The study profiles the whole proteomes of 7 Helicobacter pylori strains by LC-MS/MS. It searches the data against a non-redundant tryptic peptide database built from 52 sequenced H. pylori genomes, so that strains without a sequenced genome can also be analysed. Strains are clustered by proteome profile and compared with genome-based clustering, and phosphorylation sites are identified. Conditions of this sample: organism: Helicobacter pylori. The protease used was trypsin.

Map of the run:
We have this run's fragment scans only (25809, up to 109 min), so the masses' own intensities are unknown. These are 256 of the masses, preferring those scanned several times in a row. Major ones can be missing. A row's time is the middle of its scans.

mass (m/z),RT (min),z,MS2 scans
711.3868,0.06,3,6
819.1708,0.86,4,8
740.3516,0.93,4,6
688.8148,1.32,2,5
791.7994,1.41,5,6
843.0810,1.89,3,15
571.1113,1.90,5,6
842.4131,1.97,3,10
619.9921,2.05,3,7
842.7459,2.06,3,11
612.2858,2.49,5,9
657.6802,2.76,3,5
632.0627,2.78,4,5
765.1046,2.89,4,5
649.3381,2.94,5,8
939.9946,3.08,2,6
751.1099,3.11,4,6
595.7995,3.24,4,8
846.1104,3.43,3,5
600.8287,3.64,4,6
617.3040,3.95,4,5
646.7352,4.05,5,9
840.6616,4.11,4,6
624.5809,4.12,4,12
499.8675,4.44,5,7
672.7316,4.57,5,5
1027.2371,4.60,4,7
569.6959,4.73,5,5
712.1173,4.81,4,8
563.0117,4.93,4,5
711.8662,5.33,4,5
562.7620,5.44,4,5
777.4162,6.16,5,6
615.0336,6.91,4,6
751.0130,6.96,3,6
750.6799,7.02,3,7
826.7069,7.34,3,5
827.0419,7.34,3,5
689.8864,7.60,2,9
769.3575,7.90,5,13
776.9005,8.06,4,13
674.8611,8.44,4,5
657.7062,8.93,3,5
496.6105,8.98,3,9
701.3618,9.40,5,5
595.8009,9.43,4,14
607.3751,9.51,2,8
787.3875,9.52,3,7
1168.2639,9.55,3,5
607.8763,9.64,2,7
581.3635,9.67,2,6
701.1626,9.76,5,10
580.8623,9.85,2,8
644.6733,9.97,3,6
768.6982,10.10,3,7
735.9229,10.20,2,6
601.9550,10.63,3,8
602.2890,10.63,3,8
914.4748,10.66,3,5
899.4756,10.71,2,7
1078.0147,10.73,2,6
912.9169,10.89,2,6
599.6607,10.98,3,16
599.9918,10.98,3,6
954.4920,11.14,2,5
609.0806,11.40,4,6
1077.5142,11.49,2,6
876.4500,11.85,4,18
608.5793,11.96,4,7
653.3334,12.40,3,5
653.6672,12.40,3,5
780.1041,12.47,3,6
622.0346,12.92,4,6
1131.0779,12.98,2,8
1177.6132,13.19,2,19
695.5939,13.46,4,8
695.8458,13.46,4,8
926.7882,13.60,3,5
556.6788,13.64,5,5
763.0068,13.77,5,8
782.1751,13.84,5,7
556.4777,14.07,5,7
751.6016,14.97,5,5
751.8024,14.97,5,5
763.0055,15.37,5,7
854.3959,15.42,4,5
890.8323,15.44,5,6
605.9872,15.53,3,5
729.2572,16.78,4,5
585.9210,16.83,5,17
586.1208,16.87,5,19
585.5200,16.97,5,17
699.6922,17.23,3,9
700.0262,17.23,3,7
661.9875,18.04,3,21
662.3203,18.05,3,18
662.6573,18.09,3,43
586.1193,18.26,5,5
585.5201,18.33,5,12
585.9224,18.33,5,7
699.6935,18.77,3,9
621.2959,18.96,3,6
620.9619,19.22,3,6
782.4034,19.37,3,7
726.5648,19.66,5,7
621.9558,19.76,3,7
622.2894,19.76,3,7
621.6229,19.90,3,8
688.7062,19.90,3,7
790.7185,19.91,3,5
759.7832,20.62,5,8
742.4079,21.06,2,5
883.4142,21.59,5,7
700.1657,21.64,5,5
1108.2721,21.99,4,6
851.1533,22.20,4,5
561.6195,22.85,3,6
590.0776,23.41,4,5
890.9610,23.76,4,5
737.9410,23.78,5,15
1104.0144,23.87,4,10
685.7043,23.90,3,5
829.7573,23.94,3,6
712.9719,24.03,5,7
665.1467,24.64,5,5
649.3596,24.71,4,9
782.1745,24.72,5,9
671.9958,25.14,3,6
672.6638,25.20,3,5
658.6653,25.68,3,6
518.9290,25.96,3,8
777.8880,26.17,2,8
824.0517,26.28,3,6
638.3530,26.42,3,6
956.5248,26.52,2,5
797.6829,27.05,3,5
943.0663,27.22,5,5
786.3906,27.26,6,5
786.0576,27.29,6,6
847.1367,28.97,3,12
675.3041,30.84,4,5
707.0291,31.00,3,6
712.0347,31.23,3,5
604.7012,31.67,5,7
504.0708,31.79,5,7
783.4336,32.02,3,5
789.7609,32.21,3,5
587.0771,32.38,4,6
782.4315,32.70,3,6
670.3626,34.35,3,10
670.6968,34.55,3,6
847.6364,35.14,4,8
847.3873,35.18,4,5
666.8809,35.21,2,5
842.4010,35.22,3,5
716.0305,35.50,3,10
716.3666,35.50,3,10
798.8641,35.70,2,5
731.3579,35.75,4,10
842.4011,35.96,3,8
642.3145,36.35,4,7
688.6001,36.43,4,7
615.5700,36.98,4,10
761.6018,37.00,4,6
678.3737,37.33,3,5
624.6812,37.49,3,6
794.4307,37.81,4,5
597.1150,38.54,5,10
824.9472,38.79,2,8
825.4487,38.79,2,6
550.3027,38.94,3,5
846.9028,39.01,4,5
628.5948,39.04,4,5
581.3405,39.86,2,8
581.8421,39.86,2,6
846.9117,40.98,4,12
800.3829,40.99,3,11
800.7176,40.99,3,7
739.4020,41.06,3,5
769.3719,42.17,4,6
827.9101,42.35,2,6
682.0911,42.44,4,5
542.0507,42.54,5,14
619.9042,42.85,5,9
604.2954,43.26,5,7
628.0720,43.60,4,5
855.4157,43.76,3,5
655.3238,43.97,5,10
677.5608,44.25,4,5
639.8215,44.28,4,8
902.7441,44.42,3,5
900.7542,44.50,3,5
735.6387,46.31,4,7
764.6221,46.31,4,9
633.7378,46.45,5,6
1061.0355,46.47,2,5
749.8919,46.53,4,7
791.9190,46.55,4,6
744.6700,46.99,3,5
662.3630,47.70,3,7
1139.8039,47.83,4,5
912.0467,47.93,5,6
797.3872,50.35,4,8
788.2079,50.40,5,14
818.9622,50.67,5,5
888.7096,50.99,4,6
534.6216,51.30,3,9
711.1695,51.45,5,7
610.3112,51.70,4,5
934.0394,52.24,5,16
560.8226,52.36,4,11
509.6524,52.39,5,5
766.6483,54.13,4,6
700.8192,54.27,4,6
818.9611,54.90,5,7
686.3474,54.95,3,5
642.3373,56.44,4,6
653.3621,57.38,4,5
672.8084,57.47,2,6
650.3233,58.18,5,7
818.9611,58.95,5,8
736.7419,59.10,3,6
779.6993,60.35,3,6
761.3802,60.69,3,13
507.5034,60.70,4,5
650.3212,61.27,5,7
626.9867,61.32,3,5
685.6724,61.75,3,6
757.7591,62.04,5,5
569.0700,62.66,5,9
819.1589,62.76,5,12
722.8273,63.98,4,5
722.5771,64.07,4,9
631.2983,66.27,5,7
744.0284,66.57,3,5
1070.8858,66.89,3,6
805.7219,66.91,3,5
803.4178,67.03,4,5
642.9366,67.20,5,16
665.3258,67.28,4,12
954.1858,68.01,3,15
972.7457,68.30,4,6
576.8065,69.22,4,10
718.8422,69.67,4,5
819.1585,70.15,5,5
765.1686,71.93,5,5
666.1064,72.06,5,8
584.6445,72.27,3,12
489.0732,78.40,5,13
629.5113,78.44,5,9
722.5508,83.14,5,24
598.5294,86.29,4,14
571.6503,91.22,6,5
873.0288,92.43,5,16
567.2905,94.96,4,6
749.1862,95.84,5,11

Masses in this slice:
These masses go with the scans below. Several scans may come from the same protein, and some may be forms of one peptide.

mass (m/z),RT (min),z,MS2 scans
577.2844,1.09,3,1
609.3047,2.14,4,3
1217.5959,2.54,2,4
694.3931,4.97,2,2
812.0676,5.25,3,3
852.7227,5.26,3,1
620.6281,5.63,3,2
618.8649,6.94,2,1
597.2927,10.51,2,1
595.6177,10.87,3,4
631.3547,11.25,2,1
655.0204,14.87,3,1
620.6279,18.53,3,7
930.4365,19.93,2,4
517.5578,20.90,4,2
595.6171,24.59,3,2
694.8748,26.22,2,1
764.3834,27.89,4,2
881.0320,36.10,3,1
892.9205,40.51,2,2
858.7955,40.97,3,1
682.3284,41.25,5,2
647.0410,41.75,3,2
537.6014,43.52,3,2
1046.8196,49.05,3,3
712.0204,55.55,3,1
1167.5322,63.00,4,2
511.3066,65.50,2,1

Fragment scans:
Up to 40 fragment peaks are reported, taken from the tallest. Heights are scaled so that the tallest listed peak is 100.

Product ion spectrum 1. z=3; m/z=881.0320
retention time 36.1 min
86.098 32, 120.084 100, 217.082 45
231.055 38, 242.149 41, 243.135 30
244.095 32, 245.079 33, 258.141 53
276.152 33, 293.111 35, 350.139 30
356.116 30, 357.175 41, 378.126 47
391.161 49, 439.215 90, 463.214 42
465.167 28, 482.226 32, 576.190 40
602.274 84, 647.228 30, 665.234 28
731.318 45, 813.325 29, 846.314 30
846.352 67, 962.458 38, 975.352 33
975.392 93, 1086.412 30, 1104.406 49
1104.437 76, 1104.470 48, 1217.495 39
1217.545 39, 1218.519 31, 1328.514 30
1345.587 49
Plausible peptides:
1. DDFSEAFGGELQQLEEDEYYEK [firm, 99%]
Source protein: DUF342 domain-containing protein (HPATCC43504_01073, A0AAD1DD25)
Ion assignments: y2 +EK 276.152, y3 +Y 439.215, y4 +Y 602.274, y5 +E 731.318, y6 +D 846.352, y7 +E 975.392, y8 +E 1104.437, y9 +L 1217.495, y10 +Q 1345.587, b2 +DD 231.055, b3 +F 378.126, b4 +S 465.167, b6 +EA 665.234, y2-H2O 258.141, y8-H2O 1086.412, b5-H2O 576.190, b6-H2O 647.228, a3 350.139, int(SE) 217.082, int(LQ) 242.149, int(EY) 293.111, int(GGEL) 357.175, int(FGGE) 391.161, immonium L/I 86.098

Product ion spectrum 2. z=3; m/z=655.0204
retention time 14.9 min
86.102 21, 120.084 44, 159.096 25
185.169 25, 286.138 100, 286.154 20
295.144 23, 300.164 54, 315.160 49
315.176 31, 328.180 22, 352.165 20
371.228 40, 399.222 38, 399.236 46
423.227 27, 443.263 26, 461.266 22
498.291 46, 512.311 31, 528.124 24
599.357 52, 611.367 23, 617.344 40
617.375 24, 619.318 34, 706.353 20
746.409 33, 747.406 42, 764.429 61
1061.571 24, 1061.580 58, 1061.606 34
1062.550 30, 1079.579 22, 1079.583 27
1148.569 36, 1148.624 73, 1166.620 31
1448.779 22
Plausible peptides: unidentified

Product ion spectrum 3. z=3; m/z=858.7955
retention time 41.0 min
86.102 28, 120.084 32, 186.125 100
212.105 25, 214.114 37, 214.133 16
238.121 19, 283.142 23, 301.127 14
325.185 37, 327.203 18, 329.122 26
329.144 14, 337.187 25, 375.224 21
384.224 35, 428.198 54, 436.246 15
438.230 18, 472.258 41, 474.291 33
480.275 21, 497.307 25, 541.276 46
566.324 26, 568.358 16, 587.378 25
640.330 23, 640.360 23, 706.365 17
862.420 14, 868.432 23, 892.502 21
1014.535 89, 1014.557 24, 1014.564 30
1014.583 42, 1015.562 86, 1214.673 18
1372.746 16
Plausible peptides:
1. (cam)-GVIGLAPNLFYGTSIPAC(cam)VIVLDK [tentative, 40%]
Source protein: site-specific DNA-methyltransferase (adenine-specific) (RGC53_01595, A0AAW8XDU5), if the peptide is right
Ion assignments: y3 +LDK 375.224, y4 +V 474.291, y5 +I 587.378, y9 1014.564, y11 +SI 1214.673, y13 +GT 1372.746, b3 +(cam)-GVI 327.203, b4 +G 384.224, b5 +L 497.307, a2 186.125, int(APN) 283.142, int(PNL) 325.185, int(PAC(cam)V) 428.198, int(PNLF) 472.258, int(PAC(cam)VI) 541.276

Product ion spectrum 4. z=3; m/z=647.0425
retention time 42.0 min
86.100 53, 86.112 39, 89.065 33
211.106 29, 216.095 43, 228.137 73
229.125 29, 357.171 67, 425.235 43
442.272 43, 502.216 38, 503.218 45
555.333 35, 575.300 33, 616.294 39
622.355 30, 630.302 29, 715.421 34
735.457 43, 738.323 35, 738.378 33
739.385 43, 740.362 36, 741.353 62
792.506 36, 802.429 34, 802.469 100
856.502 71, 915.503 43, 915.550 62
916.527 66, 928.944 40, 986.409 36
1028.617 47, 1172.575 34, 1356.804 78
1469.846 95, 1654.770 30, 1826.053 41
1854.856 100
Plausible peptides:
1. LNEIILNTILSALNNRK [firm, 99%]
Source protein: Ferrochelatase (B0X69_00045, A0A4Y4XAY9)
Ion assignments: y6 715.421, y7 +S 802.469, y8 +L 915.550, y9 +I 1028.617, y11++ +NT 622.355, y12 +L 1356.804, y13++ +I 735.457, y15++ +EI 856.502, y16 +N 1826.053, b2 +LN 228.137, b3 +E 357.171, b2-NH3 211.106

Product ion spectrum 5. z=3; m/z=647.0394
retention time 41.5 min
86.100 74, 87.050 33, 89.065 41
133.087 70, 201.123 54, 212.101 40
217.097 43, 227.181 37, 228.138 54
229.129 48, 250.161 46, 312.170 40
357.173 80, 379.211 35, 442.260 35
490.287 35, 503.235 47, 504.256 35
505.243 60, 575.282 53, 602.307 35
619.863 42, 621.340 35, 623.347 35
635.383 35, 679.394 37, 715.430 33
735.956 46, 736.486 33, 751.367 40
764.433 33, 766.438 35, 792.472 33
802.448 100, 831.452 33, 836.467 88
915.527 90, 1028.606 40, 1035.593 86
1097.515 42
The same precursor as scan 4. Recurring here: that scan's b2, b3, y6 and y9.
Plausible peptides:
1. LNEIILNTILSALNNRK [good, 90%]
Source protein: Ferrochelatase (B0X69_00045, A0A4Y4XAY9)
Ion assignments: y6 715.430, y7 +S 802.448, y8 +L 915.527, y9 +I 1028.606, b2 +LN 228.138, b3 +E 357.173, b6-NH3 679.394, b7-H2O 792.472, int(ILNT) 442.260

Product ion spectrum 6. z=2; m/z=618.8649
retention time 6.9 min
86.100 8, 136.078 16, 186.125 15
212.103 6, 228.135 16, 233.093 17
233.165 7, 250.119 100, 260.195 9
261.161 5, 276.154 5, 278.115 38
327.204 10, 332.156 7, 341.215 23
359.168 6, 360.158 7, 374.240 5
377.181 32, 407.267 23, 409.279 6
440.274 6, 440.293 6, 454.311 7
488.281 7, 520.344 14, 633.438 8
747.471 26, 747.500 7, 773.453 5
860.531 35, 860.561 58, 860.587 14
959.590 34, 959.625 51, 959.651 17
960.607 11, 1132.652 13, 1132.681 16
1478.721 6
Plausible peptides:
1. NYVLNLLFLK [firm, 99%]
Source protein: site-specific DNA-methyltransferase (adenine-specific) (RGC53_01595, A0AAW8XDU5)
Ion assignments: y2 +LK 260.195, y3 +F 407.267, y4 +L 520.344, y5 +L 633.438, y6 +N 747.471, y6++ 374.240, y7 +L 860.561, y8 +V 959.625, b2 +NY 278.115, b3 +V 377.181, b3-H2O 359.168, b3-NH3 360.158, a2 250.119, int(LN) 228.135, int(LF-CO) 233.165, int(LF) 261.161, int(VLN) 327.204, int(LNL) 341.215, int(NLLF) 488.281, immonium Y 136.078

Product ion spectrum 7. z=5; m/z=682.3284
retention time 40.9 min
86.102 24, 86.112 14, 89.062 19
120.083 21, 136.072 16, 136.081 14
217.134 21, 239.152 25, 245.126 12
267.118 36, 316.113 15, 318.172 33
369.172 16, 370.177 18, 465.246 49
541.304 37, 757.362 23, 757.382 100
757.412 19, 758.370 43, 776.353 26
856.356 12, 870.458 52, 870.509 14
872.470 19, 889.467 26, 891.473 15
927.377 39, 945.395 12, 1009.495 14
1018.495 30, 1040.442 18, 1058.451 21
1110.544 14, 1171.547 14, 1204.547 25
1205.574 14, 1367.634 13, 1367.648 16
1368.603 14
Plausible peptides: no reliable match

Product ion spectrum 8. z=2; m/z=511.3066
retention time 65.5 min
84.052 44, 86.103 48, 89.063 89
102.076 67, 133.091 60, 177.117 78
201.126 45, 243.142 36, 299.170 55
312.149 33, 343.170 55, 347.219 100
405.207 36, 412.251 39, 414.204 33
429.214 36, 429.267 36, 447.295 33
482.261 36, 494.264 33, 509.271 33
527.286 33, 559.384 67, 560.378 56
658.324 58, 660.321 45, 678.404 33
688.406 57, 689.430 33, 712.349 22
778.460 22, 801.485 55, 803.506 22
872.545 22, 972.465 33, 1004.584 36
Plausible peptides: no confident match

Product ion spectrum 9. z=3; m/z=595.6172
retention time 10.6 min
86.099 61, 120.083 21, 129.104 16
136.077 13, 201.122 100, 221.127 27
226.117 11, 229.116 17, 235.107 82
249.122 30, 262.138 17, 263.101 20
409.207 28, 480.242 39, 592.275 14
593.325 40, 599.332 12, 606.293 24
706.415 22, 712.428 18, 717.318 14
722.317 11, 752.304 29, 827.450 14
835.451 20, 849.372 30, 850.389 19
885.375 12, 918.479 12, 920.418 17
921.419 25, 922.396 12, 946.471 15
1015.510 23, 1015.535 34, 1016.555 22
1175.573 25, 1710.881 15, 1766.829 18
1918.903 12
Plausible peptides:
1. DFTFVC(cam)PT(-h2o)EIIAFDK [fair, 70%]
2. DFT(-h2o)FVC(cam)PTEIIAFDK [speculative, 20%]
The doubt is over which residue is modified.
Source protein: Alkyl hydroperoxide reductase C (ahpC, P21762)
Ion assignments for the first candidate: y2 +DK 262.138, y3 +F 409.207, y4 +A 480.242, y5 +I 593.325, y6 +I 706.415, y7 +E 835.451, y8 +T(-h2o) 918.479, y9 +P 1015.535, y10 +C(cam) 1175.573, b2 +DF 263.101, b5-H2O 592.275, b6-H2O 752.304, a2 235.107, int(FT-CO) 221.127, int(FT) 249.122, immonium F 120.083

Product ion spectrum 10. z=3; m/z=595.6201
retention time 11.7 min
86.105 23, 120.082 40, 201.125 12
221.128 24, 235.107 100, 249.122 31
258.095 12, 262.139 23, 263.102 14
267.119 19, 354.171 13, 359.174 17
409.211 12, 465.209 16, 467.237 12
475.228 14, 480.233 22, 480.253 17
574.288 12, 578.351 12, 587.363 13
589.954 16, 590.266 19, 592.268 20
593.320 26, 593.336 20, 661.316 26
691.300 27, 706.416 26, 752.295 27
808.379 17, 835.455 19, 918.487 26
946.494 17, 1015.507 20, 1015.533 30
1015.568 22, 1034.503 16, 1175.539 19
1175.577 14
Plausible peptides:
1. DFTFVC(cam)PT(-h2o)EIIAFDK [good, 85%]
Source protein: Alkyl hydroperoxide reductase C (ahpC, P21762)
Ion assignments: y2 +DK 262.139, y3 +F 409.211, y4 +A 480.253, y5 +I 593.336, y6 +I 706.416, y7 +E 835.455, y8 +T(-h2o) 918.487, y9 +P 1015.533, y10 +C(cam) 1175.577, b2 +DF 263.102, b5-H2O 592.268, b6-H2O 752.295, a2 235.107, precursor-NH3+++ 589.954, int(FT-CO) 221.128, int(FT) 249.122, immonium F 120.082

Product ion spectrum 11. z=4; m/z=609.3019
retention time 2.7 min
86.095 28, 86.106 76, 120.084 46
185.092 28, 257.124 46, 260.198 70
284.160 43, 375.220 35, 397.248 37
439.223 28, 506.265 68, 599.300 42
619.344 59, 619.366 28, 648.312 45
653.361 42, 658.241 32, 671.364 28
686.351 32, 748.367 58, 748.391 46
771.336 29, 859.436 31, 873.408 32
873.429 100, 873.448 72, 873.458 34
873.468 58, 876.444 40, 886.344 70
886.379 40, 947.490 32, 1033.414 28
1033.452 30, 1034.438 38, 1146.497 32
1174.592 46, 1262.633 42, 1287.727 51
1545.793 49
Plausible peptides:
1. NAALSLTMSPSVSLDAQELMDIK [firm, 99%]
Source protein: Large ribosomal subunit protein uL1 (rplA, P56029)
Ion assignments: y2 +IK 260.198, y3 +D 375.220, y4 +M 506.265, y5 +L 619.344, y6 +E 748.391, y7 +Q 876.444, y8 +A 947.490, y11 +SLD 1262.633, y14 +PSV 1545.793, b3 +NAA 257.124, b7 671.364, y7-NH3 859.436, y16-H2O++ 873.429, b5-H2O 439.223, b7-H2O 653.361, int(SP) 185.092, int(PSV) 284.160, int(PSVSLD) 599.300, immonium L/I 86.095

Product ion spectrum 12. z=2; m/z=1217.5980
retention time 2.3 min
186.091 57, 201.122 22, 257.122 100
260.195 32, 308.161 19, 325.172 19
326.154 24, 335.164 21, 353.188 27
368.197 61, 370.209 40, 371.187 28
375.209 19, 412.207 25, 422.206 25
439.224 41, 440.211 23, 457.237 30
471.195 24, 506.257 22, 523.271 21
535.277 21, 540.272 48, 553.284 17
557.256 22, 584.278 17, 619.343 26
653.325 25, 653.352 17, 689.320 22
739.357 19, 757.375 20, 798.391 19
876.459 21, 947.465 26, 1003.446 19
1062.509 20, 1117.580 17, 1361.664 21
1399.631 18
Same neutral mass as scan 11, in a different charge state and at about the same time. Shared peaks include scan 11's b3, y2, y4, y5 and y7.
Plausible peptides:
1. NAALSLTMSPSVSLDAQELMDIK [good, 90%]
Source protein: Large ribosomal subunit protein uL1 (rplA, P56029)
Ion assignments: y2 +IK 260.195, y4 +MD 506.257, y5 +L 619.343, y7 +QE 876.459, y8 +A 947.465, y9 +D 1062.509, y12 +VSL 1361.664, b3 +NAA 257.122, b4 +L 370.209, b5 +S 457.237, b5-H2O 439.224, b5-NH3 440.211, b6-NH3 553.284, b7-H2O 653.352, int(QEL) 371.187

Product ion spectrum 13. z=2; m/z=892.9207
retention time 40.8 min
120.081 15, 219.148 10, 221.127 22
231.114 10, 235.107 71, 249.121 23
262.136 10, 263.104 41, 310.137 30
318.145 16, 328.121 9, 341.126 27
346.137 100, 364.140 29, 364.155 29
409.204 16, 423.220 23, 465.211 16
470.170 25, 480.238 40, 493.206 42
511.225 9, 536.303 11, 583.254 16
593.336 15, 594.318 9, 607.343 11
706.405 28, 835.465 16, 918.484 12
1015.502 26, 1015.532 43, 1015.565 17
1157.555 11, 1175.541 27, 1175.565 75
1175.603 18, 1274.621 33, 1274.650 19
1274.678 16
The same neutral mass as scan 10, at another charge, but 29 min later. Recurring here: scan 10's y2, y3, y5, y6, y7, y8, y9 and y10.
Plausible peptides:
1. DFTFVC(cam)PT(-h2o)EIIAFDK [fair, 65%]
2. DFTFVC(cam)PTE(-h2o)IIAFDK [speculative, 20%]
The doubt is over which residue is modified.
Source protein: Alkyl hydroperoxide reductase C (ahpC, P21762)
Ion assignments for the first candidate: y2 +DK 262.136, y3 +F 409.204, y4 +A 480.238, y5 +I 593.336, y6 +I 706.405, y7 +E 835.465, y8 +T(-h2o) 918.484, y9 +P 1015.532, y10 +C(cam) 1175.565, y11 +V 1274.650, b2 +DF 263.104, b3 +T 364.155, b4 +F 511.225, y10-H2O 1157.555, b3-H2O 346.137, b4-H2O 493.206, a2 235.107, int(FT-CO) 221.127, int(FT) 249.121, int(PT(-h2o)E) 310.137, int(C(cam)PT(-h2o)) 341.126, int(PT(-h2o)EI) 423.220, int(PT(-h2o)EII) 536.303, int(PT(-h2o)EIIA) 607.343, immonium F 120.081

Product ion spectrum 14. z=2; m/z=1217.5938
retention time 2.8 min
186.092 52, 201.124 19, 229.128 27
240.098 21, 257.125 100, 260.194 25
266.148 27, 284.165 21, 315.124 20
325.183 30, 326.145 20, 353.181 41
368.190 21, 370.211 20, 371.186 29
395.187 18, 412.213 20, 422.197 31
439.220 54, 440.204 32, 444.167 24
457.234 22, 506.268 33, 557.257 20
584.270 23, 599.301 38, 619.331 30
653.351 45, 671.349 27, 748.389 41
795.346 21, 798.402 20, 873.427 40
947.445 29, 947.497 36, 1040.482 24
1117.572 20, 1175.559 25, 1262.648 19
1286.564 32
The same neutral mass as scan 11, in a different charge state and at about the same time. The peaks in common include that scan's b3, y2, y4, y6, y8 and y11.
Plausible peptides:
1. NAALSLTMSPSVSLDAQELMDIK [good, 90%]
Source protein: Large ribosomal subunit protein uL1 (rplA, P56029)
Ion assignments: y2 +IK 260.194, y4 +MD 506.268, y6 +EL 748.389, y8 +AQ 947.497, y11 +SLD 1262.648, b3 +NAA 257.125, b4 +L 370.211, b5 +S 457.234, y16-H2O++ 873.427, b3-NH3 240.098, b4-NH3 353.181, b7-H2O 653.351, a3 229.128

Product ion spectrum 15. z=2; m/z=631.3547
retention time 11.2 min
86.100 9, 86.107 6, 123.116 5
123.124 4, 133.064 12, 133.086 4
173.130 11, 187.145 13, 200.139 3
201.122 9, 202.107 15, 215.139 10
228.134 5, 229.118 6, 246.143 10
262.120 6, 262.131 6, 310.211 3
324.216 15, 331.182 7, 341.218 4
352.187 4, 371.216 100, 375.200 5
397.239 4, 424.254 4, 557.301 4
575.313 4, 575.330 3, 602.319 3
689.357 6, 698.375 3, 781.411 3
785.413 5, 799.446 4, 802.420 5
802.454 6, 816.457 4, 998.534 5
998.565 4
Plausible peptides:
1. TVFNLNLITLN [firm, 99%]
Source protein: Tol-Pal system protein TolB (tolB, O25751)
Ion assignments: y2 +LN 246.143, b2 +TV 201.122, b5 +FNL 575.313, b6 +N 689.357, y2-H2O 228.134, y2-NH3 229.118, b5-H2O 557.301, b7-NH3 785.413, b9-H2O 998.565, a2 173.130

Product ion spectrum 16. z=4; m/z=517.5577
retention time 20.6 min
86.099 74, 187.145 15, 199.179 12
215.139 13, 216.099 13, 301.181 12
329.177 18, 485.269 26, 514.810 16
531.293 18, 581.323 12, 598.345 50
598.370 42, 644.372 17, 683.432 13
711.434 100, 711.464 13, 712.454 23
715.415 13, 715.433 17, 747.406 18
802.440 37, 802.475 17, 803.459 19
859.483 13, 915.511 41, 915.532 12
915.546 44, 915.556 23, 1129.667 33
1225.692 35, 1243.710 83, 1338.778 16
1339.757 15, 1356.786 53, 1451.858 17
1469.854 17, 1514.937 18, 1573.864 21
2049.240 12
Relative to scan 4, this peptide measures about 128.10 Da heavier. Recurring here: scan 4's y6, y8 and y12. Moved by the same mass: scan 4's b3 to 485.269 (b4 here).
Plausible peptides:
1. KLNEIILNTILSALNNRK [firm, 99%]
Source protein: Ferrochelatase (B0X69_00045, A0A4Y4XAY9)
Ion assignments: y4 531.293, y5 +L 644.372, y6 +A 715.415, y7 +S 802.440, y8 +L 915.532, y9++ +I 514.810, y10 +T 1129.667, y11 +N 1243.710, y12 +L 1356.786, y13 +I 1469.854, b4 485.269, b5 +I 598.345, b6 +I 711.434, y11-H2O 1225.692, y12-H2O 1338.778, y12-NH3 1339.757, y13-H2O 1451.858, b5-NH3 581.323, int(TI) 215.139, int(LNT) 329.177, immonium L/I 86.099

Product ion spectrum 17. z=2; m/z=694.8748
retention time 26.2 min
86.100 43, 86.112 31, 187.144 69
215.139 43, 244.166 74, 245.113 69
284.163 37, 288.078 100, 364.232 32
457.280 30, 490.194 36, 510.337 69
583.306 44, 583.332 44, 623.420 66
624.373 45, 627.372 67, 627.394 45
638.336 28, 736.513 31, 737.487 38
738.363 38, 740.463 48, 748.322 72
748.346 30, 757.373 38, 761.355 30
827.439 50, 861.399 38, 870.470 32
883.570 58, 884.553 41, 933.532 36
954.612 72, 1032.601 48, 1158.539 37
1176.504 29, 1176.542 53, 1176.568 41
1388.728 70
Plausible peptides:
1. N(deam)GDFAFLLHIIK [good, 95%]
Source protein: site-specific DNA-methyltransferase (adenine-specific) (RGC53_01595, A0AAW8XDU5)
Ion assignments: y4 510.337, y5 +L 623.420, y6 +L 736.513, y7 +F 883.570, y8 +A 954.612, b3 +N(deam)GD 288.078, b7-H2O 748.322, b8-H2O 861.399, int(LLH) 364.232

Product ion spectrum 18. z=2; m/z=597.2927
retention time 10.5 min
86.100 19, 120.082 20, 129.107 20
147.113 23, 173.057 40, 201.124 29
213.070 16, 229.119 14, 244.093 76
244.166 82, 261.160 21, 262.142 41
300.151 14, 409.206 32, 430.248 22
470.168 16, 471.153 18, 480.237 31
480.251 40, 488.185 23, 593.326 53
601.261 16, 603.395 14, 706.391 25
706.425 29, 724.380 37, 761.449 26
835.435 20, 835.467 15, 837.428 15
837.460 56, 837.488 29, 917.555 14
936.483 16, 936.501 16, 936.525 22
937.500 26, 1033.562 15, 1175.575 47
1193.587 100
Compared with scan 10, this peptide measures about 591.27 Da lighter. The peaks in common include scan 10's y2, y3, y4, y5, y6 and y7.
Plausible peptides:
1. C(cam)PTEIIAFDK [firm, 99%]
Source protein: Alkyl hydroperoxide reductase C (ahpC, P21762)
Ion assignments: y1 +K 147.113, y2 +D 262.142, y3 +F 409.206, y4 +A 480.251, y5 +I 593.326, y6 +I 706.425, y7 +E 835.467, y8 +T 936.501, y9 +P 1033.562, b4 488.185, b5 +I 601.261, b4-H2O 470.168, precursor 1193.587, immonium L/I 86.100, immonium F 120.082

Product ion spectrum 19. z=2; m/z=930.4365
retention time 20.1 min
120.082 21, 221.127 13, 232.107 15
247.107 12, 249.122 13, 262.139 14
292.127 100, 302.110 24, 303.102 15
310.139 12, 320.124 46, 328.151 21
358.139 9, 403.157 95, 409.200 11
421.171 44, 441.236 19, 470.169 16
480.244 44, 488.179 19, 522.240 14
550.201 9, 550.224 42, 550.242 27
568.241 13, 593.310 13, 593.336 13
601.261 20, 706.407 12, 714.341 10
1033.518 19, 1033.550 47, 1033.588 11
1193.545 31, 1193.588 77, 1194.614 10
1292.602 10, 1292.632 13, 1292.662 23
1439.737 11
Relative to scan 10, this peptide measures about 75.02 Da heavier. Shared peaks include scan 10's y2, y4, y5 and y6.
Plausible peptides:
1. (cam)-DFTFVC(cam)PTEIIAFDK [fair, 65%]
2. D(cam)FTFVC(cam)PTEIIAFDK [speculative, 5%]
The doubt is over which residue is modified.
Source protein: Alkyl hydroperoxide reductase C (ahpC, P21762), if the peptide is right
Ion assignments for the first candidate: y2 +DK 262.139, y3 +F 409.200, y4 +A 480.244, y5 +I 593.336, y6 +I 706.407, y9 +PTE 1033.550, y10 +C(cam) 1193.588, y11 +V 1292.662, y12 +F 1439.737, b2 +(cam)-DF 320.124, b3 +T 421.171, b4 +F 568.241, b2-H2O 302.110, b3-H2O 403.157, b4-H2O 550.224, a2 292.127, int(FT-CO) 221.127, int(FT) 249.122, int(PTE-H2O) 310.139, int(PTE) 328.151, int(PTEI) 441.236, int(C(cam)PTE) 488.179, immonium F 120.082

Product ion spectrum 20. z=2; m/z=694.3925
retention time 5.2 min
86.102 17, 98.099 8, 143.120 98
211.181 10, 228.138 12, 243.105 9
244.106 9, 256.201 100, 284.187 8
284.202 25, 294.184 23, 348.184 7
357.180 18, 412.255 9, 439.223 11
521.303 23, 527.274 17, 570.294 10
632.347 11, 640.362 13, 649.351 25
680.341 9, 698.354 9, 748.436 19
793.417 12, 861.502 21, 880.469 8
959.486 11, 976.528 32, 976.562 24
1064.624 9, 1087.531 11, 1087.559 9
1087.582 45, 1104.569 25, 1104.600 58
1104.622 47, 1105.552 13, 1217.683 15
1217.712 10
Plausible peptides:
1. (cam)-IIQDLVQNIFK [good, 85%]
Source protein: a variant or close relative of 5'-nucleotidase SurE (surE, A0AB37UYU7)
Ion assignments: y2 +FK 294.184, y4 +NI 521.303, y6 +VQ 748.436, y7 +L 861.502, y8 +D 976.562, y9 +Q 1104.600, y10 +I 1217.683, b2 +(cam)-II 284.202, b3 +Q 412.255, b4 +D 527.274, b5 +L 640.362, y5-NH3 632.347, y9-NH3 1087.582, a1 143.120, a2 256.201, int(QN) 243.105

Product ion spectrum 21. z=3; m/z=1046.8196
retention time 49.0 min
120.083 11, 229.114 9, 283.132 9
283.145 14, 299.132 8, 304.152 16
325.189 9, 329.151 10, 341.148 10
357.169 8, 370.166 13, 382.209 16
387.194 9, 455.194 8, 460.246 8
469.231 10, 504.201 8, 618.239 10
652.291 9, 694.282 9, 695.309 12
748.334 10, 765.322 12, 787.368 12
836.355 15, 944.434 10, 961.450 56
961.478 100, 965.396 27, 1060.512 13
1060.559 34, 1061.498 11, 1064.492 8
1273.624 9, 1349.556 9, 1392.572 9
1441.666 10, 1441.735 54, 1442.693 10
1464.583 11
Plausible peptides:
1. NPENYFAEVEQAAFSPANVVPGIGYSPDR [good, 85%]
Source protein: Catalase (katA, P77872)
Ion assignments: y3 +PDR 387.194, y9 961.478, y10 +V 1060.559, y14 1441.735, b3 +NPE 341.148, b4 +N 455.194, b6 +YF 765.322, b7 +A 836.355, b8 +E 965.396, y3-NH3 370.166, y9-NH3 944.434, int(PGIG) 325.189, int(PANV) 382.209, immonium F 120.083

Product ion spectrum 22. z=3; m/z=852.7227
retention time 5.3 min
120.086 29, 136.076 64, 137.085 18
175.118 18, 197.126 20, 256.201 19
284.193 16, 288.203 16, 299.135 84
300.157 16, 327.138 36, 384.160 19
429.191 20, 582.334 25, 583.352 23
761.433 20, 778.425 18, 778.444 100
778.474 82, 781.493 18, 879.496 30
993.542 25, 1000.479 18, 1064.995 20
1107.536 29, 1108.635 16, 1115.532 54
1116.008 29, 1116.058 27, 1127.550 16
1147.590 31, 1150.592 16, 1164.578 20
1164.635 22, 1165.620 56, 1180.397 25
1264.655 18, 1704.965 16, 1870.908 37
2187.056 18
Plausible peptides:
1. YYTEEGNWDLVGNNTPVFFIR, carrying a sodium ion in place of a proton (+21.982 Da) at an undetermined site [good, 90%]
Source protein: Catalase (katA, P77872)
Ion assignments: y1 +R 175.118, y2 +I 288.203, y4 +FF 582.334, y6 +PV 778.474, y7 +T 879.496, y8 +N 993.542, y10 +GN 1164.635, y16 1870.908, y17++ +E 1000.479, y18++ +E 1064.995, y19++ +T 1115.532, b2 +YY 327.138, b9 1180.397, y6-NH3 761.433, y10-NH3 1147.590, a2 299.135, int(PV) 197.126, immonium Y 136.076

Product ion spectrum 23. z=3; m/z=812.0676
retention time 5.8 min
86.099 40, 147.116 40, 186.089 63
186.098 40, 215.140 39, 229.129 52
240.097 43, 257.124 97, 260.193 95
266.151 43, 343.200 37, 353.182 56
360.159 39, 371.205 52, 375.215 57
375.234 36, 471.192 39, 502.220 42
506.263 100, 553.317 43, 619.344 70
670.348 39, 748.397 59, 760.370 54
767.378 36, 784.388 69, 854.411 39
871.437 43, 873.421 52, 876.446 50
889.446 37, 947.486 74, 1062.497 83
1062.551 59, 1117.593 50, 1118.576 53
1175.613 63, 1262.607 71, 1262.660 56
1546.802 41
The same neutral mass as scan 12, at another charge, but 3 min later. Shared peaks include that scan's b3, y2, y4, y5, y7, y8 and y9.
Plausible peptides:
1. NAALSLTMSPSVSLDAQELMDIK [firm, 99%]
Source protein: Large ribosomal subunit protein uL1 (rplA, P56029)
Ion assignments: y2 +IK 260.193, y4 +MD 506.263, y5 +L 619.344, y6 +E 748.397, y7 +Q 876.446, y8 +A 947.486, y9 +D 1062.497, y10 +L 1175.613, y11 +S 1262.607, b2 +NA 186.089, b3 +A 257.124, b9 889.446, y16-H2O++ 873.421, b3-NH3 240.097, b4-NH3 353.182, b8-H2O 784.388, b9-H2O 871.437, a3 229.129, int(LT) 215.140, int(LMD) 360.159, immonium L/I 86.099

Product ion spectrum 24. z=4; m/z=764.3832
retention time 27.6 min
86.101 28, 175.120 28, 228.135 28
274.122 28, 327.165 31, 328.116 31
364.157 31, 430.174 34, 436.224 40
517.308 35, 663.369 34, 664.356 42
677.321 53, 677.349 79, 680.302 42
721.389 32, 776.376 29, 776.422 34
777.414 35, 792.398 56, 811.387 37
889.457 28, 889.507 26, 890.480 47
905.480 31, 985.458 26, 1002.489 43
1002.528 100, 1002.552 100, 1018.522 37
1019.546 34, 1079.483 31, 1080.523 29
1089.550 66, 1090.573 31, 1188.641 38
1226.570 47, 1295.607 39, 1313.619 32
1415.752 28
Plausible peptides:
1. DWQLHITQGFSPSAALNVSPLENLNFR [good, 90%]
Source protein: TonB-dependent receptor (BIZ48_06480, A0A1Q9JC68)
Ion assignments: y1 +R 175.120, y3 +NF 436.224, y5 +NL 663.369, y6 +E 792.398, y7 +L 905.480, y8 +P 1002.528, y9 +S 1089.550, y10 +V 1188.641, y12 +LN 1415.752, b3 +DWQ 430.174, b5 +LH 680.302, b10 1226.570, b11 +S 1313.619, b6-NH3 776.376, b11-H2O 1295.607, b15-H2O++ 811.387, a2 274.122, int(LN) 228.135, int(PSAA) 327.165

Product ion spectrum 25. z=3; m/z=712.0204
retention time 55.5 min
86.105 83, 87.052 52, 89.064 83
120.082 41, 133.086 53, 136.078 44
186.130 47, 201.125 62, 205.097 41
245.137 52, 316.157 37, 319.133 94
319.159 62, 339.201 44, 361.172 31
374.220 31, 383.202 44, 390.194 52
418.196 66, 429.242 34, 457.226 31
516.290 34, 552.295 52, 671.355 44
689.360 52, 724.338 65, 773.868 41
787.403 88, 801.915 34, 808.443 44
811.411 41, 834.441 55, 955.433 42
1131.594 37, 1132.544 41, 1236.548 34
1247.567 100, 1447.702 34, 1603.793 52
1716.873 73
Plausible peptides:
1. GFNVIGVSIDSEQ(deam)VHFAWK [tentative, 50%]
Source protein: Alkyl hydroperoxide reductase C (ahpC, P21762), if the peptide is right
Ion assignments: y9 1132.544, y10 +D 1247.567, y12 +SI 1447.702, y12++ 724.338, y13++ +V 773.868, y14 +G 1603.793, y15 +I 1716.873, b2 +GF 205.097, immonium F 120.082

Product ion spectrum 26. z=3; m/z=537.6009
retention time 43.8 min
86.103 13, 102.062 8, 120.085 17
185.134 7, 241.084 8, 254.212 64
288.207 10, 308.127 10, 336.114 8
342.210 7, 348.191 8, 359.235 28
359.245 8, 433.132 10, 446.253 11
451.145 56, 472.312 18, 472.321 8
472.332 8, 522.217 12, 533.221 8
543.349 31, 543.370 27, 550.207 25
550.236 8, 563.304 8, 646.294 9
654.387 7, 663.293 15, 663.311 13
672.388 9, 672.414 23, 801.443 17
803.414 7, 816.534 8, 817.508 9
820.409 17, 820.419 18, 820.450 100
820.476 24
Plausible peptides:
1. (cam)-DYDVLFEEAIALR [fair, 70%]
Source protein: Alkyl hydroperoxide reductase C (ahpC, P21762), if the peptide is right
Ion assignments: y2 +LR 288.207, y3 +A 359.245, y4 +I 472.321, y5 +A 543.370, y6 +E 672.414, y7 +E 801.443, b2 +(cam)-DY 336.114, b3 +D 451.145, b4 +V 550.207, b5 +L 663.293, y3-NH3 342.210, y6-H2O 654.387, b3-H2O 433.132, a2 308.127, a4 522.217

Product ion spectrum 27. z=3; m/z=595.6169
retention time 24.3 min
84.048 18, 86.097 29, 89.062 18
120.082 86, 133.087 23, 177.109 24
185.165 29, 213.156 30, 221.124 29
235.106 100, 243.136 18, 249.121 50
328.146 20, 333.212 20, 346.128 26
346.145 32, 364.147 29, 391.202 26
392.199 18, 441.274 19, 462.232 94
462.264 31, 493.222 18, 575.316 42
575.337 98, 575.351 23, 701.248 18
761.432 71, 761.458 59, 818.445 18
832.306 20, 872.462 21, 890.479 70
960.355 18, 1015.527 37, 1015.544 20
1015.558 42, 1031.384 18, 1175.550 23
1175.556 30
Plausible peptides:
1. DFTFVC(cam)PTEIIAFD(-h2o)K [speculative, 35%]
Source protein: Alkyl hydroperoxide reductase C (ahpC, P21762), if the peptide is right
Ion assignments: y3 +FD(-h2o)K 391.202, y4 +A 462.232, y5 +I 575.316, y9 1015.544, y10 +C(cam) 1175.556, b3 +DFT 364.147, b3-H2O 346.145, a2 235.106, int(PTE) 328.146, immonium L/I 86.097, immonium F 120.082

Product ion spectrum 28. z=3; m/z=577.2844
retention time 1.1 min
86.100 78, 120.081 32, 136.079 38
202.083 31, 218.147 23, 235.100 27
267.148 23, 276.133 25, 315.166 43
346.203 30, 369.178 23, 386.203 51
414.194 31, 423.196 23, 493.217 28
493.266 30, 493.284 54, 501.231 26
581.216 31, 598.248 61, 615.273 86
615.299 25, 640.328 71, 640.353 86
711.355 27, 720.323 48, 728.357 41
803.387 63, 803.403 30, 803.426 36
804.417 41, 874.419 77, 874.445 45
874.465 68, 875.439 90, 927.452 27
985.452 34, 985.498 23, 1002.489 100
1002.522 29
Plausible peptides:
1. NSLADNIQAYFFQAK [firm, 99%]
Source protein: Rod shape-determining protein MreC (BIZ48_04285, A0A1Q9J964)
Ion assignments: y2 +AK 218.147, y3 +Q 346.203, y4 +F 493.284, y5 +F 640.353, y6 +Y 803.403, y7 +A 874.445, y8 +Q 1002.489, b2 +NS 202.083, b3 +L 315.166, b4 +A 386.203, b5 +D 501.231, b6 +N 615.273, b7 +I 728.357, b9 +QA 927.452, b4-NH3 369.178, b6-NH3 598.248, int(FQ) 276.133, immonium F 120.081

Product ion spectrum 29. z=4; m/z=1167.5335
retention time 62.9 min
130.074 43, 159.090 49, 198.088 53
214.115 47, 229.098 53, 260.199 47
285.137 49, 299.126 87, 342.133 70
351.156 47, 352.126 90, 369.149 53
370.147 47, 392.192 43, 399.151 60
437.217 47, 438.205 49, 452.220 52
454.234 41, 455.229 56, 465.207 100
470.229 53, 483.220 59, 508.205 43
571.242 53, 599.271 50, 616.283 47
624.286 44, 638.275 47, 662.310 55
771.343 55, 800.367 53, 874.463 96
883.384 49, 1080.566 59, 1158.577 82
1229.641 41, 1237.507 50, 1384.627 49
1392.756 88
Plausible peptides: unidentified

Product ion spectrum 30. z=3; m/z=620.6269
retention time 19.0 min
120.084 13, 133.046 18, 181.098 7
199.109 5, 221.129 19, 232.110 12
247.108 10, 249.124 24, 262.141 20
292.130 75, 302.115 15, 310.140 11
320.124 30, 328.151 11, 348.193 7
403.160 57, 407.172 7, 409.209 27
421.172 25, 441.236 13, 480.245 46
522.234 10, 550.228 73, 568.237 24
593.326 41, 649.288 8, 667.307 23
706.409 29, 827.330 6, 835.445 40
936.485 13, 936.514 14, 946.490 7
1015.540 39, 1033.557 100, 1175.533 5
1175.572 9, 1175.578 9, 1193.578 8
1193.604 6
Relative to scan 10, the neutral mass is about 75.02 Da heavier. Shared peaks include that scan's y2, y3, y4, y5, y6 and y7.
Plausible peptides:
1. (cam)-DFTFVC(cam)PTEIIAFDK [fair, 70%]
Source protein: Alkyl hydroperoxide reductase C (ahpC, P21762), if the peptide is right
Ion assignments: y2 +DK 262.141, y3 +F 409.209, y4 +A 480.245, y5 +I 593.326, y6 +I 706.409, y7 +E 835.445, y8 +T 936.514, y9 +P 1033.557, y10 +C(cam) 1193.578, b2 +(cam)-DF 320.124, b3 +T 421.172, b4 +F 568.237, b5 +V 667.307, b6 +C(cam) 827.330, y4-NH3++ 232.110, y9-H2O 1015.540, y10-H2O 1175.578, b2-H2O 302.115, b3-H2O 403.160, b4-H2O 550.228, b5-H2O 649.288, a2 292.130, int(PT-H2O) 181.098, int(PT) 199.109, int(FT-CO) 221.129, int(FT) 249.124, int(PTE-H2O) 310.140, int(PTE) 328.151, int(TFV) 348.193, int(FVC(cam)) 407.172, int(PTEI) 441.236

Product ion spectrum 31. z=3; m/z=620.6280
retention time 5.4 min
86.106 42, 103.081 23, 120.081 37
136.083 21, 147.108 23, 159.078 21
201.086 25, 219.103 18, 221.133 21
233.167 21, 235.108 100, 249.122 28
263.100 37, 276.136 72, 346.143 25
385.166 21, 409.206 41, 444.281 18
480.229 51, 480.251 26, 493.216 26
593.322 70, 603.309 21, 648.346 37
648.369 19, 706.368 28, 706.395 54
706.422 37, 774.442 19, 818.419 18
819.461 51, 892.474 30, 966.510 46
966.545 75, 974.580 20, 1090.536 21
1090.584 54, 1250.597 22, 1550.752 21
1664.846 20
Relative to scan 10, the neutral mass is about 75.02 Da heavier. Recurring here: that scan's b2, y3, y4, y5 and y6. Moved by the same mass: scan 10's y10 to 1250.597.
Plausible peptides:
1. DFTFVC(cam)PTE(cam)IIAFDK [good, 90%]
Source protein: Alkyl hydroperoxide reductase C (ahpC, P21762)
Ion assignments: y3 +FDK 409.206, y4 +A 480.251, y5 +I 593.322, y6 +I 706.422, y7 +E(cam) 892.474, y9 +PT 1090.584, y10 +C(cam) 1250.597, b2 +DF 263.100, b3-H2O 346.143, b4-H2O 493.216, a2 235.108, immonium F 120.081

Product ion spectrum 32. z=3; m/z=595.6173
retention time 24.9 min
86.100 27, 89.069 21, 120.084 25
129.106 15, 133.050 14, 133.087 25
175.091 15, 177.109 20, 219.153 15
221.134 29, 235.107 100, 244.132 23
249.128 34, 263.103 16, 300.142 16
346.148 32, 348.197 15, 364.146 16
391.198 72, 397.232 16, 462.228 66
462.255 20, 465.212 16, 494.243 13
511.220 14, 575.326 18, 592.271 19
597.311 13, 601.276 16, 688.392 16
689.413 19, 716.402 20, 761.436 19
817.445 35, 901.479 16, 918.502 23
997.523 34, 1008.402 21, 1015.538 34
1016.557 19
Same precursor as scan 10, but 13 min later. A modification may sit on another residue here, which would move the fragments between the two sites. The peaks in common include that scan's b2, y8 and y9.
Plausible peptides:
1. DFTFVC(cam)PTEIIAFD(-h2o)K [good, 90%]
Source protein: Alkyl hydroperoxide reductase C (ahpC, P21762)
Ion assignments: y2 +D(-h2o)K 244.132, y3 +F 391.198, y4 +A 462.228, y5 +I 575.326, y6 +I 688.392, y7 +E 817.445, y8 +T 918.502, y9 +P 1015.538, b2 +DF 263.103, b3 +T 364.146, b4 +F 511.220, y8-NH3 901.479, y9-H2O 997.523, b5-H2O 592.271, a2 235.107

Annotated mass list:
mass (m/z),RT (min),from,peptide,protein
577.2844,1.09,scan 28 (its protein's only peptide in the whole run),NSLADNIQAYFFQAK,Rod shape-determining protein MreC (A0A1Q9J964) (rests on one peptide)
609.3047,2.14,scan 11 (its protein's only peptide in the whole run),NAALSLTMSPSVSLDAQELMDIK,rplA (rests on one peptide)
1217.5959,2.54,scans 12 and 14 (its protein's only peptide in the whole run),NAALSLTMSPSVSLDAQELMDIK,rplA (rests on one peptide)
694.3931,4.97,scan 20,(cam)-IIQDLVQNIFK,a variant or close relative of surE
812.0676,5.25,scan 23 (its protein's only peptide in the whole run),NAALSLTMSPSVSLDAQELMDIK,rplA (rests on one peptide)
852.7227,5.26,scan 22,YYTEEGNWDLVGNNTPVFFIR + a sodium ion in place of a proton (+21.982 Da) (site open),katA
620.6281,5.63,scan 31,DFTFVC(cam)PTE(cam)IIAFDK,ahpC
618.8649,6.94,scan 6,NYVLNLLFLK,site-specific DNA-methyltransferase (adenine-specific) (A0AAW8XDU5)
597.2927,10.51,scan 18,C(cam)PTEIIAFDK,ahpC
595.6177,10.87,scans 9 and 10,DFTFVC(cam)PT(-h2o)EIIAFDK,ahpC
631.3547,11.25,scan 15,TVFNLNLITLN,tolB
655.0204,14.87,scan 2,no label,-
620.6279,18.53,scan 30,(cam)-DFTFVC(cam)PTEIIAFDK (uncertain),"ahpC, if the peptide is right"
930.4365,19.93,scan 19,(cam)-DFTFVC(cam)PTEIIAFDK (uncertain),"ahpC, if the peptide is right"
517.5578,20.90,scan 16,KLNEIILNTILSALNNRK,Ferrochelatase (A0A4Y4XAY9)
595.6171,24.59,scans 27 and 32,DFTFVC(cam)PTEIIAFD(-h2o)K,ahpC
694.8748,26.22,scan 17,N(deam)GDFAFLLHIIK,site-specific DNA-methyltransferase (adenine-specific) (A0AAW8XDU5)
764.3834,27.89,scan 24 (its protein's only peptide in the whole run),DWQLHITQGFSPSAALNVSPLENLNFR,TonB-dependent receptor (A0A1Q9JC68) (rests on one peptide)
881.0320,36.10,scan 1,DDFSEAFGGELQQLEEDEYYEK,DUF342 domain-containing protein (A0AAD1DD25)
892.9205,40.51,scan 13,DFTFVC(cam)PT(-h2o)EIIAFDK (site uncertain),ahpC
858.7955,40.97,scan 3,(cam)-GVIGLAPNLFYGTSIPAC(cam)VIVLDK (only a guess),"site-specific DNA-methyltransferase (adenine-specific) (A0AAW8XDU5), if the peptide is right"
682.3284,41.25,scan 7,no label,-
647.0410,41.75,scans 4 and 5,LNEIILNTILSALNNRK,Ferrochelatase (A0A4Y4XAY9)
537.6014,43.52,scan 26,(cam)-DYDVLFEEAIALR (uncertain),"ahpC, if the peptide is right"
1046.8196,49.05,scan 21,NPENYFAEVEQAAFSPANVVPGIGYSPDR,katA
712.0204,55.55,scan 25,GFNVIGVSIDSEQ(deam)VHFAWK (only a guess),"ahpC, if the peptide is right"
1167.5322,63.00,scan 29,no label,-
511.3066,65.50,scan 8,no label,-

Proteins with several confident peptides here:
- Scans 4, 5 and 16: 2 peptides of Ferrochelatase (B0X69_00045, A0A4Y4XAY9). These scans cover residues 148-165 of its 304 residues.
- Scans 6 and 17: 2 peptides of site-specific DNA-methyltransferase (adenine-specific) (RGC53_01595, A0AAW8XDU5). These scans cover residues 30-39 and 309-320 of its 821 residues. Scan 3 may belong here too.
- Scans 9, 10, 13, 18, 31 and 32: 2 peptides of Alkyl hydroperoxide reductase C (ahpC, P21762). These scans cover residues 44-58 of its 198 residues. Scans 19, 25, 26, 27 and 30 may belong here too.
- Scans 21 and 22: 2 peptides of Catalase (katA, P77872). These scans cover residues 117-137 and 302-330 of its 505 residues.